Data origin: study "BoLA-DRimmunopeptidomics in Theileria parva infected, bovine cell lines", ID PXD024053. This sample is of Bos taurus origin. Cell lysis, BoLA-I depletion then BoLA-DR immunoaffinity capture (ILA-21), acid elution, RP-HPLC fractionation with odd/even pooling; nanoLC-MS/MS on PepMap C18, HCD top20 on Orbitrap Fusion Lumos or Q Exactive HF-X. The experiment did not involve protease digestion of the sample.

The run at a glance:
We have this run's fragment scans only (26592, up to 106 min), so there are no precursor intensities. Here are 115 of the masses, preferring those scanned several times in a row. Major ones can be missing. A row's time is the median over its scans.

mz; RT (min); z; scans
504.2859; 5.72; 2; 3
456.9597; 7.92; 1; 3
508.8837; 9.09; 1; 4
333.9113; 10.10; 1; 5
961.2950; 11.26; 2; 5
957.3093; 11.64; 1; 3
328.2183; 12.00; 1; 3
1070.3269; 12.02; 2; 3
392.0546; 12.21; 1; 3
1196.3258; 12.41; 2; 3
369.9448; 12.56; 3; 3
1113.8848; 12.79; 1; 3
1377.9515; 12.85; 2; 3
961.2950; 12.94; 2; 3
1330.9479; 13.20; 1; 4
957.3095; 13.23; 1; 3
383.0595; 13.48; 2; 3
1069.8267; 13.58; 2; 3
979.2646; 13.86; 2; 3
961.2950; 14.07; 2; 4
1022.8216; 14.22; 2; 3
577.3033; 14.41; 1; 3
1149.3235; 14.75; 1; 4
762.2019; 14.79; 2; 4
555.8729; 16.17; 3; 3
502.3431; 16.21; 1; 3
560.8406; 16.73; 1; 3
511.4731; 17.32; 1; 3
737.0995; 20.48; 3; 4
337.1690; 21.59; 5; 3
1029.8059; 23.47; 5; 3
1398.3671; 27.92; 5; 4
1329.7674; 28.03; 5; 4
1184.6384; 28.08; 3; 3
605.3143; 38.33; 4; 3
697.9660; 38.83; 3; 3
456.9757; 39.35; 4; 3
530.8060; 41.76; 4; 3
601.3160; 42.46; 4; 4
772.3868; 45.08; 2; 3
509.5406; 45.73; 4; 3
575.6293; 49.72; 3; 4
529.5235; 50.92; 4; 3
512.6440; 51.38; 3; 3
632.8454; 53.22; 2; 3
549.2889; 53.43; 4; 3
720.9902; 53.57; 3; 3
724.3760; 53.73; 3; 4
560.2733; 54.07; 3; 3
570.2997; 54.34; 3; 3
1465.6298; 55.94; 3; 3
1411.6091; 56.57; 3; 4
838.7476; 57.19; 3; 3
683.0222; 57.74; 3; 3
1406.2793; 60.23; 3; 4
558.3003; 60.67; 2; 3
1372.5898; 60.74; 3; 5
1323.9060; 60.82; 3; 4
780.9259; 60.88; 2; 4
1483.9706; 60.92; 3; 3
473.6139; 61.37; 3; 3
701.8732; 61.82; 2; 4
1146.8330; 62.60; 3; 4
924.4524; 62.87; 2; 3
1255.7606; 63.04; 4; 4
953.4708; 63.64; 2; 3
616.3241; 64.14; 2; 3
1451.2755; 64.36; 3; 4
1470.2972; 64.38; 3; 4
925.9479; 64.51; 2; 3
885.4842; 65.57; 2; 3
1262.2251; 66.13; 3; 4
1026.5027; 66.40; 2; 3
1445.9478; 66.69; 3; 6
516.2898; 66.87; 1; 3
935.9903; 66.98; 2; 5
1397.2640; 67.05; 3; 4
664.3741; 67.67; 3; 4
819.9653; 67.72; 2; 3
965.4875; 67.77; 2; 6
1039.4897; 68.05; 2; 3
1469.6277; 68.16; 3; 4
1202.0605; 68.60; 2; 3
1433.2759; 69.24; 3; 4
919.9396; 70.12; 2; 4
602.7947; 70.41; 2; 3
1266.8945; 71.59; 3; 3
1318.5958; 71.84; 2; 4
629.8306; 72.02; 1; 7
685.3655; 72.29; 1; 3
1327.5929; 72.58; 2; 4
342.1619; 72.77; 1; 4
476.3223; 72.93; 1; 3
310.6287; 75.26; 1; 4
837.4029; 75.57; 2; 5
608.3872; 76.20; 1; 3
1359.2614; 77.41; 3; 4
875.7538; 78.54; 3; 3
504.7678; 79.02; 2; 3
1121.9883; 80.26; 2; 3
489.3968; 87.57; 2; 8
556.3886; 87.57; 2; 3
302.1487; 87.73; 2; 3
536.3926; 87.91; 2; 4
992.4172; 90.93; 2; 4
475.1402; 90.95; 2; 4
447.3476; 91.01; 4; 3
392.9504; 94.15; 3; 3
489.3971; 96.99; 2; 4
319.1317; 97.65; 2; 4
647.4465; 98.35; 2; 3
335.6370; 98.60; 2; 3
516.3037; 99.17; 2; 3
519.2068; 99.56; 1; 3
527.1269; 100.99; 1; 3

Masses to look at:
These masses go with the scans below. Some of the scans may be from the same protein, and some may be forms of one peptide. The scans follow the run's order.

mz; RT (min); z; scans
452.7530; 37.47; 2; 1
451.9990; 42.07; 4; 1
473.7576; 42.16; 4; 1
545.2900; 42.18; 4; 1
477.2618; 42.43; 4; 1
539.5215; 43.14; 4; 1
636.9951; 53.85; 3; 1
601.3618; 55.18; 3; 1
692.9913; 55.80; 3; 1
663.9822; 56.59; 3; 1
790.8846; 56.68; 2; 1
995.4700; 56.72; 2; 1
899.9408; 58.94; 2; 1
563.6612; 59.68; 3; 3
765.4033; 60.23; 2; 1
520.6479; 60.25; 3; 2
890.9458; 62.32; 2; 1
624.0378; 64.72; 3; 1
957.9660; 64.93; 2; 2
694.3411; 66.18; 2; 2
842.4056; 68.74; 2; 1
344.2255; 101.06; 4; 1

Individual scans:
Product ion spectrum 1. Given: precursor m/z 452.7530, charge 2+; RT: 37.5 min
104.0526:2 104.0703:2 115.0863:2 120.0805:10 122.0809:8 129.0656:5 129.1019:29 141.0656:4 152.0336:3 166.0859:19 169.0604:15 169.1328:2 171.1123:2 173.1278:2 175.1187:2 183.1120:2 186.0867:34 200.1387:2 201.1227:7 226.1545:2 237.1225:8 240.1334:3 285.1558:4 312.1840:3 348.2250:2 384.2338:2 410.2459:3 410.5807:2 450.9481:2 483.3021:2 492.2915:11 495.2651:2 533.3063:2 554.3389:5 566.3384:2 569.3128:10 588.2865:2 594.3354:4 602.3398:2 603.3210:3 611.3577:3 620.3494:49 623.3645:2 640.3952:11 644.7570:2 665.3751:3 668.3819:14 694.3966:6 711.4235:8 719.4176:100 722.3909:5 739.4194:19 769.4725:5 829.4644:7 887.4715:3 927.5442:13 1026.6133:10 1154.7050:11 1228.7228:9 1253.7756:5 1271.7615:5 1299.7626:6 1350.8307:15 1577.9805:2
Identified fragments:
ion	m/z
immonium F	120.0805
y1	166.0859
b2-NH3	169.0604
int VA	171.1123
b2	186.0867
y2	237.1225
b3	285.1558
int VQR	384.2338
int VQRV	483.3021
y4	492.2915
b5	569.3128
y5-NH3	603.3210
y5	620.3494
b6	668.3819
a7	711.4235
y6	719.4176
b7-NH3	722.3909
b7	739.4194
First choice: GQVQRVAF
Confidence: 0.95

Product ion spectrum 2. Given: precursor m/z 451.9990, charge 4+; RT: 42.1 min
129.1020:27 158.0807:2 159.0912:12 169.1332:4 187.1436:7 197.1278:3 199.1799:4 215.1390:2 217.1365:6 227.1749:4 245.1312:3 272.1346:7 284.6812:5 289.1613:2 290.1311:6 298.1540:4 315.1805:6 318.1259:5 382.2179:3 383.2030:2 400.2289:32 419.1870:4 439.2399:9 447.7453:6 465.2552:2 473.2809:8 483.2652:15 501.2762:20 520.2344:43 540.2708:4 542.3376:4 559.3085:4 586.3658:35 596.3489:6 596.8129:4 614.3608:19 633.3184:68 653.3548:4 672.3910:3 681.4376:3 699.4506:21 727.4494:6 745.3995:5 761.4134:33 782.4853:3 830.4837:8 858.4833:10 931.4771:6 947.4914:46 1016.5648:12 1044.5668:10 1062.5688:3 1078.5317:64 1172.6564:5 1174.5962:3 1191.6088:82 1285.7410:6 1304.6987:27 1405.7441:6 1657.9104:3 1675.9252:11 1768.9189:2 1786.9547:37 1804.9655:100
Identified fragments:
ion	m/z
immonium W	159.0912
int TI-CO	187.1436
int TI-H2O	197.1278
int II-CO	199.1799
int TI	215.1390
int IM-CO	217.1365
int II	227.1749
int IM	245.1312
b2	272.1346
int MW-CO	290.1311
int WK	315.1805
int MW	318.1259
b3-H2O	382.2179
b3-NH3	383.2030
b3	400.2289
y3	419.1870
precursor-NH3++++	447.7453
a4	473.2809
b4-H2O	483.2652
b4	501.2762
y4	520.2344
int IMWK	559.3085
a5	586.3658
b5-H2O	596.3489
b5	614.3608
y5	633.3184
a6	699.4506
b6	727.4494
y6	761.4134
a7	830.4837
b7	858.4833
y7	947.4914
a8	1016.5648
b8	1044.5668
y8	1078.5317
b9	1172.6564
y9-NH3	1174.5962
y9	1191.6088
b10	1285.7410
y10	1304.6987
y11	1405.7441
b13	1657.9104
precursor	1804.9655
First choice: RDKTIIMWKLTRDE
Confidence: 0.99

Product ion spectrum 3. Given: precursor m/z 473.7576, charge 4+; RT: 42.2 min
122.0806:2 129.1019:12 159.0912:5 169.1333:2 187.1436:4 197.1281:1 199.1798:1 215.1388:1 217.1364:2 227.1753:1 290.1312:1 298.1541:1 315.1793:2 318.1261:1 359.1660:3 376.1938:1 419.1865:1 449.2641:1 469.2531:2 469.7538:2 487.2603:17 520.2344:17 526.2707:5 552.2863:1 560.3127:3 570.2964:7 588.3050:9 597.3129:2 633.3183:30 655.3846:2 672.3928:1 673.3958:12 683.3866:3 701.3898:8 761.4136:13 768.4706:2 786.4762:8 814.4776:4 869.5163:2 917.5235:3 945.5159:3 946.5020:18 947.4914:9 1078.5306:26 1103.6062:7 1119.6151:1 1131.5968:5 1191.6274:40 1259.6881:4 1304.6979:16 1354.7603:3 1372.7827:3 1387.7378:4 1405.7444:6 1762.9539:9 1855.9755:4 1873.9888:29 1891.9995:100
Against scan 2, the neutral mass is about 87.03 Da heavier. The peaks in common include scan 2's y3, y4, y5, y6, y7, y8, y10 and y11. Shifted by that mass: scan 2's b2 to 359.1660 (b3 here), b3 to 487.2603 (b4 here), b4 to 588.3050 (b5 here), b5 to 701.3898 (b6 here), b6 to 814.4776 (b7 here).
Identified fragments:
ion	m/z
immonium W	159.0912
int TI-CO	187.1436
int TI-H2O	197.1281
int II-CO	199.1798
int TI	215.1388
int II	227.1753
int MW-CO	290.1312
int WK	315.1793
int MW	318.1261
b3	359.1660
y3	419.1865
y11+++	469.2531
b4	487.2603
y4	520.2344
a5	560.3127
b5-H2O	570.2964
b5	588.3050
y5	633.3183
a6	673.3958
b6-H2O	683.3866
b6	701.3898
y6	761.4136
a7	786.4762
b7	814.4776
a8	917.5235
b8	945.5159
precursor++	946.5020
y7	947.4914
y8	1078.5306
a9	1103.6062
b9	1131.5968
b10	1259.6881
y10	1304.6979
b11-H2O	1354.7603
b11	1372.7827
y11-H2O	1387.7378
y11	1405.7444
precursor	1891.9995
First choice: SRDKTIIMWKLTRDE
Confidence: 0.99

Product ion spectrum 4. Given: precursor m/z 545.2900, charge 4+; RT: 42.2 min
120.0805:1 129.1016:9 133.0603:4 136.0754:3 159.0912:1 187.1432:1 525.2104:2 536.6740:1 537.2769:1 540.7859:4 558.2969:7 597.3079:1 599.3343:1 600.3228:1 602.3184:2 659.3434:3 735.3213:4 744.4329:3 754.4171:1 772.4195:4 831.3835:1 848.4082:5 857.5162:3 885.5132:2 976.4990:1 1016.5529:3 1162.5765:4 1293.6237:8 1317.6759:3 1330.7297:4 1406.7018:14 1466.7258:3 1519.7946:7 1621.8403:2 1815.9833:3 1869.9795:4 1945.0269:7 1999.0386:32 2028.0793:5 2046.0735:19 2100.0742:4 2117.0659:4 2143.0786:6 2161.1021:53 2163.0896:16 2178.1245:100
Identified fragments:
ion	m/z
y1	133.0603
immonium W	159.0912
precursor-H2O++++	540.7859
b5	558.2969
b6	659.3434
y6	735.3213
a7	744.4329
b7-H2O	754.4171
b7	772.4195
y7-NH3	831.3835
y7	848.4082
a8	857.5162
b8	885.5132
y8	976.4990
b9	1016.5529
y9	1162.5765
y10	1293.6237
b11	1330.7297
y11	1406.7018
y12	1519.7946
b15	1815.9833
b16	1945.0269
b17-H2O	2028.0793
b17	2046.0735
precursor	2178.1245
First choice: ASRDKTIIMWKLTRDETN
Confidence: 0.99

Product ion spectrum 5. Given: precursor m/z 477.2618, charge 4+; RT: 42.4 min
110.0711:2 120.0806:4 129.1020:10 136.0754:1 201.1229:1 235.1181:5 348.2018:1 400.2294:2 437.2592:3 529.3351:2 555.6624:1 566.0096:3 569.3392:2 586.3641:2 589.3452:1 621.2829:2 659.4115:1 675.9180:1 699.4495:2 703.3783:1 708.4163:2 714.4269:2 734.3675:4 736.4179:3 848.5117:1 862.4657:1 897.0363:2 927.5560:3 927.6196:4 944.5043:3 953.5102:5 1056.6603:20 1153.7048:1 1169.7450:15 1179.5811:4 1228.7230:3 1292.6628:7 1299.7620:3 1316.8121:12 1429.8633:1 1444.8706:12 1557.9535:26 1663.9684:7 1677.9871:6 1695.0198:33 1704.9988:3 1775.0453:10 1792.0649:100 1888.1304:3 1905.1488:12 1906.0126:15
Against scan 2, this peptide measures about 101.05 Da heavier. Shared peaks include scan 2's b3. Shifted by that mass: that scan's y4 to 621.2829 (y5 here), y5 to 734.3675 (y6 here), y6 to 862.4657 (y7 here), y8 to 1179.5811 (y9 here), y9 to 1292.6628 (y10 here).
Identified fragments:
ion	m/z
b3	400.2294
y5	621.2829
y11++	703.3783
y6	734.3675
y7	862.4657
precursor++	953.5102
y9	1179.5811
y10	1292.6628
precursor	1906.0126
First choice: RDKTIIMWKLTRDET
Confidence: 0.90
Looks chimeric with: LPHLQFLELKRNRIK/4 at m/z 477.04, with b3 348.2018, b5 589.3452, b6 736.4179, y7 927.6196, y8 1056.6603, y9 1169.7450, y10 1316.8121, y11 1444.8706, y12 1557.9535, y13 1695.0198, y14 1792.0649

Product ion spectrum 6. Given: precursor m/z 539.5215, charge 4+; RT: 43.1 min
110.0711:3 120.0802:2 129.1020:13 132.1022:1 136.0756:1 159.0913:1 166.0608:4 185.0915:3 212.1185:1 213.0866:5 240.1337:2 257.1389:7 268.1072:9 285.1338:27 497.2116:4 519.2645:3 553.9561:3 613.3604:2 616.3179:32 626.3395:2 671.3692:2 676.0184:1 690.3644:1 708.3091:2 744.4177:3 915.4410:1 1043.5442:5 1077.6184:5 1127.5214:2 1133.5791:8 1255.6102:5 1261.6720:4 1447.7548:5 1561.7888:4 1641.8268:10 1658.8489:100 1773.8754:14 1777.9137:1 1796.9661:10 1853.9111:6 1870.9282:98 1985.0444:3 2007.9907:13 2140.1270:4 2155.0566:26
Identified fragments:
ion	m/z
immonium H	110.0711
immonium F	120.0802
immonium W	159.0913
int PD-CO	185.0915
int PD	213.0866
a2	257.1389
b2	285.1338
b4	497.2116
y4	519.2645
y5	616.3179
b6	708.3091
y6	744.4177
y9	1133.5791
y10	1261.6720
y11	1447.7548
y12	1561.7888
y13-NH3	1641.8268
y13	1658.8489
y14	1773.8754
y15-NH3	1853.9111
y15	1870.9282
y16	2007.9907
precursor	2155.0566
First choice: FHPDPNWKNFQKPGTWR
Confidence: 0.99

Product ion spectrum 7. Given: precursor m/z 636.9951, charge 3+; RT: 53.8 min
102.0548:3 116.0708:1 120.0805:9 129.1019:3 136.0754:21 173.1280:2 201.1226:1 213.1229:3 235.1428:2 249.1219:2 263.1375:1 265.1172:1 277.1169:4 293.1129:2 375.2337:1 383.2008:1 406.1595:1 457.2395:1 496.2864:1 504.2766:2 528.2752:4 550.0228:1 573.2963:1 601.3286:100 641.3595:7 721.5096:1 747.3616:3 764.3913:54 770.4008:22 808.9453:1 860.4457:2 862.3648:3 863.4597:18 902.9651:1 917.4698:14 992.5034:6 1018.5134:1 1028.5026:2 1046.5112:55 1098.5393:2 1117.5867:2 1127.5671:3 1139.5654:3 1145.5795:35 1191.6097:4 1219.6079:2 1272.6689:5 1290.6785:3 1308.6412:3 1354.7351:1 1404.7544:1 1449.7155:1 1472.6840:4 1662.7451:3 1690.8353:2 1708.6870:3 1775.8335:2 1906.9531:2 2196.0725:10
Identified fragments:
ion	m/z
immonium E	102.0548
immonium F	120.0805
immonium Y	136.0754
y2-H2O	201.1226
int VY-CO	235.1428
int EF-CO	249.1219
int VY	263.1375
int EF	277.1169
y3	375.2337
int PER	383.2008
int EFE	406.1595
b4	457.2395
int PERI	496.2864
y4	504.2766
b5	528.2752
b10++	573.2963
y5	601.3286
b6	641.3595
y6-NH3	747.3616
y6	764.3913
b7	770.4008
y7	863.4597
b8	917.4698
y8	992.5034
a9	1018.5134
b9-H2O	1028.5026
b9	1046.5112
a10	1117.5867
b10-H2O	1127.5671
y9	1139.5654
b10	1145.5795
b11	1308.6412
b14	1690.8353
First choice: KAEQAIEFEVYPERIS
Confidence: 0.99

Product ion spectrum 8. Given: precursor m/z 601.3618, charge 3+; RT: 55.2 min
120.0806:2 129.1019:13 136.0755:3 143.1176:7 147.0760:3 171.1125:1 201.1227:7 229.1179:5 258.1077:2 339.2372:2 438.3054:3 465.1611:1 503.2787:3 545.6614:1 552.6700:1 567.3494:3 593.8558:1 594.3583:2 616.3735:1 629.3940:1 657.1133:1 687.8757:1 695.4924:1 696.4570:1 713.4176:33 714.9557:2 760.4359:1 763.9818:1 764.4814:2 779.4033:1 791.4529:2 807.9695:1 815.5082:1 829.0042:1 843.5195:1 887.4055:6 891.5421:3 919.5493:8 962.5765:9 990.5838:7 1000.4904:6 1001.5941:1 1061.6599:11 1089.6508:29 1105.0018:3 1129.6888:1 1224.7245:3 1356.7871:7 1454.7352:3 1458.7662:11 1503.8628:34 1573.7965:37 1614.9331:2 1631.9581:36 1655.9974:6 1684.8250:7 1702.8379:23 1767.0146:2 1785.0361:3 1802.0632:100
Identified fragments:
ion	m/z
immonium F	120.0806
a2	143.1176
y1	147.0760
b2	171.1125
y2-H2O	258.1077
int PIK	339.2372
int VPIK	438.3054
y4	503.2787
int PIKVE	567.3494
b10++	593.8558
y6	713.4176
b13++	763.9818
y13-NH3++	807.9695
b7	843.5195
b8	990.5838
a9	1061.6599
b9	1089.6508
y11	1356.7871
y12	1503.8628
y13-NH3	1614.9331
y13	1631.9581
b14	1655.9974
precursor	1802.0632
First choice: GIKFIRQFVPIKVEQ
Confidence: 0.99

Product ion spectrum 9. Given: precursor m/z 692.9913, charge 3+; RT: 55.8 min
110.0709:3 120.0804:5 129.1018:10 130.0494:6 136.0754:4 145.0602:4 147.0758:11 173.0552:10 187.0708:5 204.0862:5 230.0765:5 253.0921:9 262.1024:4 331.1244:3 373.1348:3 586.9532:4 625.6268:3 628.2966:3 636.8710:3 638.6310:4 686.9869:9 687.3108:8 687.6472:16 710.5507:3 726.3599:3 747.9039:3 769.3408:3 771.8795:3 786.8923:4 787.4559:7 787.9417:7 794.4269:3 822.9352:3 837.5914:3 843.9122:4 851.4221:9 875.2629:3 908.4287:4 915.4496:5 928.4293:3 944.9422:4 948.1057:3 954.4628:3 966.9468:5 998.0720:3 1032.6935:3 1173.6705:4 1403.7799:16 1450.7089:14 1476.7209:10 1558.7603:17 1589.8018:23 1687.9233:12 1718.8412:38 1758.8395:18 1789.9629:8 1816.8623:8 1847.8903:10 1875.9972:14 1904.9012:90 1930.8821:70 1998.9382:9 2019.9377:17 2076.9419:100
Identified fragments:
ion	m/z
immonium H	110.0709
immonium F	120.0804
y1-NH3	130.0494
a2	145.0602
y1	147.0758
b2	173.0552
int GE	187.0708
b3	230.0765
y2	262.1024
y3-H2O	373.1348
precursor-H2O+++	686.9869
precursor-NH3+++	687.3108
precursor-NH3+++ M+1	687.6472
y6	769.3408
y12-NH3++	786.8923
b14++	843.9122
b15++	908.4287
y14-H2O++	915.4496
y11	1476.7209
b13	1558.7603
y12	1589.8018
y13	1718.8412
y14	1847.8903
y15	1904.9012
b16	1930.8821
y16	2019.9377
precursor	2076.9419
First choice: GDGEEIERFFKLHQEDQ
Confidence: 0.99

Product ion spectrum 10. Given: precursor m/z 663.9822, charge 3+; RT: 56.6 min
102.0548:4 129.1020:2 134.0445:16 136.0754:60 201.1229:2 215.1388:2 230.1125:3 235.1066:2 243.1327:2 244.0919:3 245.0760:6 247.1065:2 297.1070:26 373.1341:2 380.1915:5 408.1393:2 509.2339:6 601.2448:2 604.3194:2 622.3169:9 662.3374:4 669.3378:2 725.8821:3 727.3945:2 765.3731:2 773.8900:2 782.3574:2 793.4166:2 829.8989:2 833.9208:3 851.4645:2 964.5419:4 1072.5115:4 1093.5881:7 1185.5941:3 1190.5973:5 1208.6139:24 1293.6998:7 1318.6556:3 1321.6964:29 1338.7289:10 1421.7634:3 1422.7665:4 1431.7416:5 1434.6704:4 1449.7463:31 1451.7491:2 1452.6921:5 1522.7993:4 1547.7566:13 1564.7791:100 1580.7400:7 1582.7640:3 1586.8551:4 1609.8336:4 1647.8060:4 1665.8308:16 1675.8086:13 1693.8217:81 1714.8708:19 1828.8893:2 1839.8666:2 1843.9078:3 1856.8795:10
Identified fragments:
ion	m/z
immonium E	102.0548
y1	134.0445
immonium Y	136.0754
a2	215.1388
b2	243.1327
int QD	244.0919
int ED	245.0760
y2	297.1070
int QDE	373.1341
b3	380.1915
y3-H2O	408.1393
b4	509.2339
b5	622.3169
b13-H2O++	773.8900
b7	851.4645
b8	964.5419
b9	1093.5881
b10-H2O	1190.5973
b10	1208.6139
a11	1293.6998
b11	1321.6964
a12	1421.7634
a12 M+1	1422.7665
b12-H2O	1431.7416
b12	1449.7463
b13-NH3	1547.7566
b13	1564.7791
a14	1665.8308
b14-H2O	1675.8086
b14	1693.8217
a15	1828.8893
b15-NH3	1839.8666
b15	1856.8795
First choice: IEHEIKTLEDLQDEYD
Confidence: 0.99

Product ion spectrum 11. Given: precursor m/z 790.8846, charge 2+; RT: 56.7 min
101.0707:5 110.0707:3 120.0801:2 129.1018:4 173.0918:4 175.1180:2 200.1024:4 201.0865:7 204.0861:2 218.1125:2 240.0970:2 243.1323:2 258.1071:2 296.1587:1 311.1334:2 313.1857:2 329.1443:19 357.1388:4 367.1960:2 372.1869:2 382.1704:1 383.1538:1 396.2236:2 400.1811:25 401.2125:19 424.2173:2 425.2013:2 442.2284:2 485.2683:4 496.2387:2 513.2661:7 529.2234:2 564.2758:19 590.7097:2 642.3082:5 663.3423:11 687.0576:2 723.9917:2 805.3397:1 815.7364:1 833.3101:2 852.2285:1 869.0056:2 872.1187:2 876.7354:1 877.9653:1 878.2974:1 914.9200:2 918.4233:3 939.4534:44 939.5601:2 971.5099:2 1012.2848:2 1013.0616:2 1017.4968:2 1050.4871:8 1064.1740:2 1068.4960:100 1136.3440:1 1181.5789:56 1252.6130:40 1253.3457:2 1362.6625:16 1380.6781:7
Identified fragments:
ion	m/z
immonium Q	101.0707
immonium F	120.0801
a2	173.0918
y1	175.1180
int QA	200.1024
b2	201.0865
int EQ-H2O	240.0970
int IE	243.1323
int EQ	258.1071
b3-H2O	311.1334
int QAI	313.1857
b3	329.1443
a4	372.1869
b4-H2O	382.1704
b4-NH3	383.1538
b4	400.1811
y3	401.2125
int EQAI	442.2284
a5	485.2683
b5-NH3	496.2387
b5	513.2661
y4	564.2758
b6	642.3082
y5	663.3423
b8	918.4233
y7	939.4534
y8-H2O	1050.4871
y8	1068.4960
y9	1181.5789
y10	1252.6130
y11-H2O	1362.6625
y11	1380.6781
First choice: AEQAIEFEVYPER
Confidence: 0.99

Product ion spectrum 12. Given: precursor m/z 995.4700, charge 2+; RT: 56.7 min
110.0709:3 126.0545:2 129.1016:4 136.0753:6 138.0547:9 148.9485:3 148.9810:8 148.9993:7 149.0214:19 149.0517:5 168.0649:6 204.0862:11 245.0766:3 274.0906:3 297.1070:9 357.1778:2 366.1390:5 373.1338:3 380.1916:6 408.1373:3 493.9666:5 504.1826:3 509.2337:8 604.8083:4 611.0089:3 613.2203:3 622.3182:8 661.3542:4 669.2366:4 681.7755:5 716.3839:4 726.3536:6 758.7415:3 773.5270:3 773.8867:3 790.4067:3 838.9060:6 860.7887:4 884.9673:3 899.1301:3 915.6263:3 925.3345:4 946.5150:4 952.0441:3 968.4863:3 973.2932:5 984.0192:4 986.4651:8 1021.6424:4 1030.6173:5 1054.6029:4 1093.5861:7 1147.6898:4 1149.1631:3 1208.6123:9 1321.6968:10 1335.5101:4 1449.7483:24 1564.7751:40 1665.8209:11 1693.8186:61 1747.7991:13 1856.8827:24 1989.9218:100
Same neutral mass as scan 10, in a different charge state and at about the same time. Recurring here: that scan's b9, b10, b11, b12, b13, b14, b15 and y2.
Identified fragments:
ion	m/z
immonium H	110.0709
immonium Y	136.0753
int ED	245.0766
y2	297.1070
int DLQ	357.1778
int QDE	373.1338
b3	380.1916
y3-H2O	408.1373
b4	509.2337
b10++	604.8083
b5	622.3182
b11++	661.3542
y5	669.2366
b13-H2O++	773.8867
b14-NH3++	838.9060
precursor-H2O++	986.4651
b9	1093.5861
b10	1208.6123
b11	1321.6968
b12	1449.7483
b13	1564.7751
a14	1665.8209
b14	1693.8186
y14	1747.7991
b15	1856.8827
precursor	1989.9218
First choice: IEHEIKTLEDLQDEYD
Confidence: 0.99

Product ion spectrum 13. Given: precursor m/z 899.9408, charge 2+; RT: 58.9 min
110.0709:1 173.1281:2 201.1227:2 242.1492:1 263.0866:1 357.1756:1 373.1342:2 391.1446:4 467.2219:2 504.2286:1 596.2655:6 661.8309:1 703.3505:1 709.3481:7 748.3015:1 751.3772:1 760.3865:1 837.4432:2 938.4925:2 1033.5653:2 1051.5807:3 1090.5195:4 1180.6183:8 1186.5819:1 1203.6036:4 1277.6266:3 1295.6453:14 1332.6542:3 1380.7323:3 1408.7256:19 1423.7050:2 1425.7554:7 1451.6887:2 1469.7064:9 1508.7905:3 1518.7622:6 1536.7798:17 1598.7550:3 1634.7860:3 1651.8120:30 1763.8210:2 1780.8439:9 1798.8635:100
Identified fragments:
ion	m/z
immonium H	110.0709
a2	173.1281
b2	201.1227
int LQ	242.1492
y2	263.0866
int DLQ	357.1756
y3-H2O	373.1342
y3	391.1446
b4	467.2219
y4	504.2286
b5	596.2655
b6	709.3481
y6	748.3015
b13-NH3++	760.3865
b7	837.4432
b8	938.4925
b9-H2O	1033.5653
b9	1051.5807
y9	1090.5195
b10	1180.6183
y10-NH3	1186.5819
y10	1203.6036
b11-H2O	1277.6266
b11	1295.6453
y11	1332.6542
a12	1380.7323
b12	1408.7256
y12-H2O	1451.6887
y12	1469.7064
a13	1508.7905
b13-H2O	1518.7622
b13	1536.7798
y13	1598.7550
b14-NH3	1634.7860
b14	1651.8120
precursor	1798.8635
First choice: SIEHEIKTLEDLQDE
Confidence: 0.99

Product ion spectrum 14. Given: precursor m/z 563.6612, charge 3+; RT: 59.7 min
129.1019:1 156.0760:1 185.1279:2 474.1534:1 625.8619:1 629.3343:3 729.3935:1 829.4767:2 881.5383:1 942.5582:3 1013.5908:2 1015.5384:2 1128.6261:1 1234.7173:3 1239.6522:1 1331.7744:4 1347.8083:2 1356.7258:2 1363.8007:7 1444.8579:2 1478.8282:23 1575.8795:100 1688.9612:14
Identified fragments:
ion	m/z
y11++	625.8619
b11	1234.7173
b12	1347.8083
y12	1363.8007
b13	1444.8579
y13	1478.8282
y14	1575.8795
precursor	1688.9612
First choice: LPDISSIRRVPLPPE
Confidence: 0.99

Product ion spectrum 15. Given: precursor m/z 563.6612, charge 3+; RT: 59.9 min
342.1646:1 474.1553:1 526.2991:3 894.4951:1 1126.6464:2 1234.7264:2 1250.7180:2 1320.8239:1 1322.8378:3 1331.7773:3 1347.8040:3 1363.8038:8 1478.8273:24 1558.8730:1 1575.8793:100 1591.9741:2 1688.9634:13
Same precursor as scan 14 and at about the same time. Shared peaks include that scan's b11, b12, y12, y13 and y14.
Identified fragments:
ion	m/z
y3	342.1646
b11	1234.7264
y11	1250.7180
b12	1347.8040
y12	1363.8038
y13	1478.8273
y14	1575.8793
precursor	1688.9634
First choice: LPDISSIRRVPLPPE
Confidence: 0.90

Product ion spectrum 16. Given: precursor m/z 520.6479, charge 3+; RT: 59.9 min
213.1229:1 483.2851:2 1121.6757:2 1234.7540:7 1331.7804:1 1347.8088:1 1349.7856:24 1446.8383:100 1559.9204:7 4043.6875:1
Compared with scan 14, this peptide measures about 129.04 Da lighter. Recurring here: that scan's b12. Shifted by that mass: scan 14's y12 to 1234.7540 (y11 here), y13 to 1349.7856 (y12 here), y14 to 1446.8383 (y13 here).
Identified fragments:
ion	m/z
y2	213.1229
y10	1121.6757
y11	1234.7540
y12-H2O	1331.7804
b12	1347.8088
y12	1349.7856
y13	1446.8383
precursor	1559.9204
First choice: LPDISSIRRVPLPP
Confidence: 0.90

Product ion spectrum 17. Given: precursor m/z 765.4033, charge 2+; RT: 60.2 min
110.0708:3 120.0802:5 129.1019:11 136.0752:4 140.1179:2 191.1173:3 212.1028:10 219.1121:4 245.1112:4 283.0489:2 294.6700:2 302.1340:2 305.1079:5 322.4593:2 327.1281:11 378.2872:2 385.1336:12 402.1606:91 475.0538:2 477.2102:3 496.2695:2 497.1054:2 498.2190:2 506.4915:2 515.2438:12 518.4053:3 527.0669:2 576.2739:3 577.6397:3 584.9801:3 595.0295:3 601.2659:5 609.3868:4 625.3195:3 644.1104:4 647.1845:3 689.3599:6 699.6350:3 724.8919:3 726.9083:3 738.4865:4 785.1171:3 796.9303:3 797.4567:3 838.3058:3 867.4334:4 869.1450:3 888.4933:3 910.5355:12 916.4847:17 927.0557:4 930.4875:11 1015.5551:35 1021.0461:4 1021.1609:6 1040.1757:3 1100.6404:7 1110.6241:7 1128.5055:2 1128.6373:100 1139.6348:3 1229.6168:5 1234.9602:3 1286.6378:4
Identified fragments:
ion	m/z
immonium F	120.0802
a2	191.1173
int PN	212.1028
b2	219.1121
y3	305.1079
int PND	327.1281
y4-NH3	385.1336
y4	402.1606
y5-NH3	498.2190
y5	515.2438
b6	576.2739
b7	689.3599
a10	888.4933
b10	916.4847
b11	1015.5551
a12	1100.6404
b12-H2O	1110.6241
b12	1128.6373
y12	1139.6348
First choice: FAGDGKLGGIVLPNDG
Confidence: 0.99
Looks chimeric with: TPM[Oxidation]LMRALPMAGPE/2 at m/z 765.88, with y2 245.1112, y3 302.1340, y6 601.2659, b8 930.4875, b11 1229.6168, b12 1286.6378

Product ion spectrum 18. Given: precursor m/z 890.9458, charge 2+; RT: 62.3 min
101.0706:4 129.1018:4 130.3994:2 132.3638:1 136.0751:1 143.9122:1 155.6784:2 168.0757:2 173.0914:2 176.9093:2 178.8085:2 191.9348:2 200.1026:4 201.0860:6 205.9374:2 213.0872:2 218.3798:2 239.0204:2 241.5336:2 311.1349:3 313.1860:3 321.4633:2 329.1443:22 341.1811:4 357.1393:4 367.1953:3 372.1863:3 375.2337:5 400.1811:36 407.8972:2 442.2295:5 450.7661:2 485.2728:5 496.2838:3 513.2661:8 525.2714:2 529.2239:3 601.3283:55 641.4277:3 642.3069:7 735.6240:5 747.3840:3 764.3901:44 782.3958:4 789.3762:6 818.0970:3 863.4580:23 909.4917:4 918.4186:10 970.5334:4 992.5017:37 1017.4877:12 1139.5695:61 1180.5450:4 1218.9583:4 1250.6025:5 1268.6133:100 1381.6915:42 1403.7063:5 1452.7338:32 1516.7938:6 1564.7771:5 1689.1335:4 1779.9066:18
Compared with scan 7, the neutral mass is about 128.09 Da lighter. The peaks in common include that scan's y3, y5, y6, y7, y8 and y9. Shifted by that mass: scan 7's b4 to 329.1443 (b3 here), b5 to 400.1811 (b4 here), b6 to 513.2661 (b5 here), b7 to 642.3069 (b6 here), b8 to 789.3762 (b7 here).
Identified fragments:
ion	m/z
immonium Q	101.0706
immonium Y	136.0751
a2	173.0914
int QA	200.1026
b2	201.0860
b3-H2O	311.1349
int QAI	313.1860
b3	329.1443
a4	372.1863
y3	375.2337
b4	400.1811
int EQAI	442.2295
a5	485.2728
int PERI	496.2838
b5	513.2661
y5	601.3283
b6	642.3069
y6	764.3901
b7	789.3762
y7	863.4580
b8	918.4186
y8	992.5017
b9	1017.4877
y9	1139.5695
b10	1180.5450
y10-H2O	1250.6025
y10	1268.6133
y11	1381.6915
y12	1452.7338
First choice: AEQAIEFEVYPERIS
Confidence: 0.99

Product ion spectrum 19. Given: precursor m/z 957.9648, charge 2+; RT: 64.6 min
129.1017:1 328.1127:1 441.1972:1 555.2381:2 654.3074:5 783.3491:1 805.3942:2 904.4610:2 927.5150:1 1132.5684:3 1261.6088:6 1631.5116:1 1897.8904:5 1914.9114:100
Identified fragments:
ion	m/z
y1-H2O	129.1017
b3	328.1127
b4	441.1972
b5	555.2381
b6	654.3074
b7	783.3491
y6	805.3942
y7	904.4610
y9	1132.5684
y10	1261.6088
precursor	1914.9114
First choice: [Gln->pyro-Glu]-QSELNVEEVVNDRSWK
Confidence: 0.90

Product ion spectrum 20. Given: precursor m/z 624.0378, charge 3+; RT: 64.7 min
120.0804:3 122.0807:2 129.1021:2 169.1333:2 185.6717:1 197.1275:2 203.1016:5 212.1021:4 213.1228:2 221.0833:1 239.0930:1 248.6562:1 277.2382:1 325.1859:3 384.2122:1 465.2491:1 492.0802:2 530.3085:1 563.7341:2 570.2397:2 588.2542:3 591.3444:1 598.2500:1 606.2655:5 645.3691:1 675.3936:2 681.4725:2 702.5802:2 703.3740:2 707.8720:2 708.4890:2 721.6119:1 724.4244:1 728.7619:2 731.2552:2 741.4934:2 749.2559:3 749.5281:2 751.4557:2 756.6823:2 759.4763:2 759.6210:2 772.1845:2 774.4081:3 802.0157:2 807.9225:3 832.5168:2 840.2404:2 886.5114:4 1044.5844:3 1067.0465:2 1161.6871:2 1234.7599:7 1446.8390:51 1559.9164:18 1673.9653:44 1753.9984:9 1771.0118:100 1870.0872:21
Compared with scan 16, this peptide measures about 310.17 Da heavier. The peaks in common include scan 16's y2, y11 and y13.
Identified fragments:
ion	m/z
a2	169.1333
b2	197.1275
int PN	212.1021
y2	213.1228
int PNL	325.1859
y12++	675.3936
b13++	724.4244
y11	1234.7599
y13	1446.8390
y14	1559.9164
y15	1673.9653
y16-NH3	1753.9984
y16	1771.0118
precursor	1870.0872
First choice: VPNLPDISSIRRVPLPP
Confidence: 0.99

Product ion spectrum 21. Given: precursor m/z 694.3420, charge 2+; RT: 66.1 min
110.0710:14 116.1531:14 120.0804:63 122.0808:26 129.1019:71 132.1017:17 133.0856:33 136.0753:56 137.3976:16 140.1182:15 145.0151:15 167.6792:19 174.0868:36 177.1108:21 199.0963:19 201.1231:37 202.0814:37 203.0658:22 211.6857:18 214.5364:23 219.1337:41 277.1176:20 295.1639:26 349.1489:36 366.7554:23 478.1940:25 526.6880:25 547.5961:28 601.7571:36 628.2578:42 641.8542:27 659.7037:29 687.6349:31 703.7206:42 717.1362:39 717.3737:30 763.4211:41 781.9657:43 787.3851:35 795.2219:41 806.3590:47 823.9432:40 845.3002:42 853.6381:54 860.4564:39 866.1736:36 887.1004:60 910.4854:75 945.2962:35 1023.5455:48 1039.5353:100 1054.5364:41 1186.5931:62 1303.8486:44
Identified fragments:
ion	m/z
immonium F	120.0804
y1	132.1017
a2	174.0868
y2-H2O	201.1231
b2	202.0814
y2	219.1337
b3	349.1489
b4	478.1940
y7	763.4211
y8	910.4854
y9	1039.5353
b9	1054.5364
y10	1186.5931
First choice: NSFEFKSLTDSL
Confidence: 0.99

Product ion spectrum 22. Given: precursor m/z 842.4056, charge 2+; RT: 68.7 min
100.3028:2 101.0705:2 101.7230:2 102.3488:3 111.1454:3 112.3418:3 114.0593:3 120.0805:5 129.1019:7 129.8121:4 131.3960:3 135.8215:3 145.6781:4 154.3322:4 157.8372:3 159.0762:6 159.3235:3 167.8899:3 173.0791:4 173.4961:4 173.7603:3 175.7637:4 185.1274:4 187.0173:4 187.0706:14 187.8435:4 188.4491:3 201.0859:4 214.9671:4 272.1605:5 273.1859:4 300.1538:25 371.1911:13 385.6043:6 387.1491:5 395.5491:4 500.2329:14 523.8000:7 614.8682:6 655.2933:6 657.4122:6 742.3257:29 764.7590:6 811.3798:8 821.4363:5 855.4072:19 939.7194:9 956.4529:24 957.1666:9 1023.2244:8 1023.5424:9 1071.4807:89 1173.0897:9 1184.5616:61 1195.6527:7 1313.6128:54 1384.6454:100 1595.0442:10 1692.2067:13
Identified fragments:
ion	m/z
y1-H2O	129.1019
a2	159.0762
int AI	185.1274
b2	187.0706
int AE	201.0859
a3	272.1605
b3	300.1538
b4	371.1911
b5	500.2329
y5	655.2933
y6	742.3257
b8-H2O	811.3798
y7	855.4072
y8	956.4529
y9	1071.4807
y10	1184.5616
y11	1313.6128
y12	1384.6454
First choice: DAIAELDTLSEESYK
Confidence: 0.99

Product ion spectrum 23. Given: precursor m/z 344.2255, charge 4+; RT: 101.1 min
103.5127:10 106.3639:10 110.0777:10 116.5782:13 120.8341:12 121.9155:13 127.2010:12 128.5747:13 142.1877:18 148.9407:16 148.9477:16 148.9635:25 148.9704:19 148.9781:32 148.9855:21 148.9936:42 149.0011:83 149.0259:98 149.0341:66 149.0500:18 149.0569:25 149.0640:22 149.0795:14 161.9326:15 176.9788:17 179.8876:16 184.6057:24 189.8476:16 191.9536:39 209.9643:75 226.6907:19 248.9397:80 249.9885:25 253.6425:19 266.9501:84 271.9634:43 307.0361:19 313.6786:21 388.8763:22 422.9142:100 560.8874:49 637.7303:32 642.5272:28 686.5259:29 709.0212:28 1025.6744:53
Identified fragments: none made
First choice: no confident match

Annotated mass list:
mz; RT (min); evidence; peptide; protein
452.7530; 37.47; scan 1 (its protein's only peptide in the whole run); GQVQRVAF; BOP1 (rests on one peptide)
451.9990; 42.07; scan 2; RDKTIIMWKLTRDE; RACK1
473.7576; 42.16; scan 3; SRDKTIIMWKLTRDE; RACK1
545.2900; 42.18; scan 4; ASRDKTIIMWKLTRDETN; RACK1
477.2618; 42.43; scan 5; RDKTIIMWKLTRDET; RACK1
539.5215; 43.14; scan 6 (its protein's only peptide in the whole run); FHPDPNWKNFQKPGTWR; TRAF4 (rests on one peptide)
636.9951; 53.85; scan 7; KAEQAIEFEVYPERIS; PI4K2B
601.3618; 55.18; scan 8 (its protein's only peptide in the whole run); GIKFIRQFVPIKVEQ; TXNRD1 (rests on one peptide)
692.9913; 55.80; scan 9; GDGEEIERFFKLHQEDQ; NUP155
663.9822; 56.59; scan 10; IEHEIKTLEDLQDEYD; STAT1
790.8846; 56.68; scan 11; AEQAIEFEVYPER; PI4K2B
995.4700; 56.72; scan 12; IEHEIKTLEDLQDEYD; STAT1
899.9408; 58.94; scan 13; SIEHEIKTLEDLQDE; STAT1
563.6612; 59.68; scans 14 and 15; LPDISSIRRVPLPPE; NUP155
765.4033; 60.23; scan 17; FAGDGKLGGIVLPNDG; ITGB1
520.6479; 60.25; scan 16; LPDISSIRRVPLPP; NUP155
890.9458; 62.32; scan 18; AEQAIEFEVYPERIS; PI4K2B
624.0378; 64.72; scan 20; VPNLPDISSIRRVPLPP; NUP155
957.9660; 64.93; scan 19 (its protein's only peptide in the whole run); [Gln->pyro-Glu]-QSELNVEEVVNDRSWK; MIX23 (rests on one peptide)
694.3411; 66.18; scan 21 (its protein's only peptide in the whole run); NSFEFKSLTDSL; LIN9 (rests on one peptide)
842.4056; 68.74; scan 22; DAIAELDTLSEESYK; YWHAE
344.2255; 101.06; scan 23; not assigned; -

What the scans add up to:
- Scans 2, 3, 4 and 5: 4 peptides of Small ribosomal subunit protein RACK1 (RACK1, P63243). These scans cover residues 34-51 of its 317 residues.
- Scans 7, 11 and 18: 3 peptides of Phosphatidylinositol 4-kinase type 2 (PI4K2B, F1MK34). These scans cover residues 120-135 of its 487 residues.
- Scans 9, 14, 15, 16 and 20: 4 peptides of Nuclear pore complex protein Nup155 (NUP155, A0A3Q1M9F3). These scans cover residues 133-150 and 588-604 of its 1449 residues.
- Scans 10, 12 and 13: 2 peptides of Signal transducer and activator of transcription (STAT1, A0A3Q1ME65). These scans cover residues 223-239 of its 817 residues.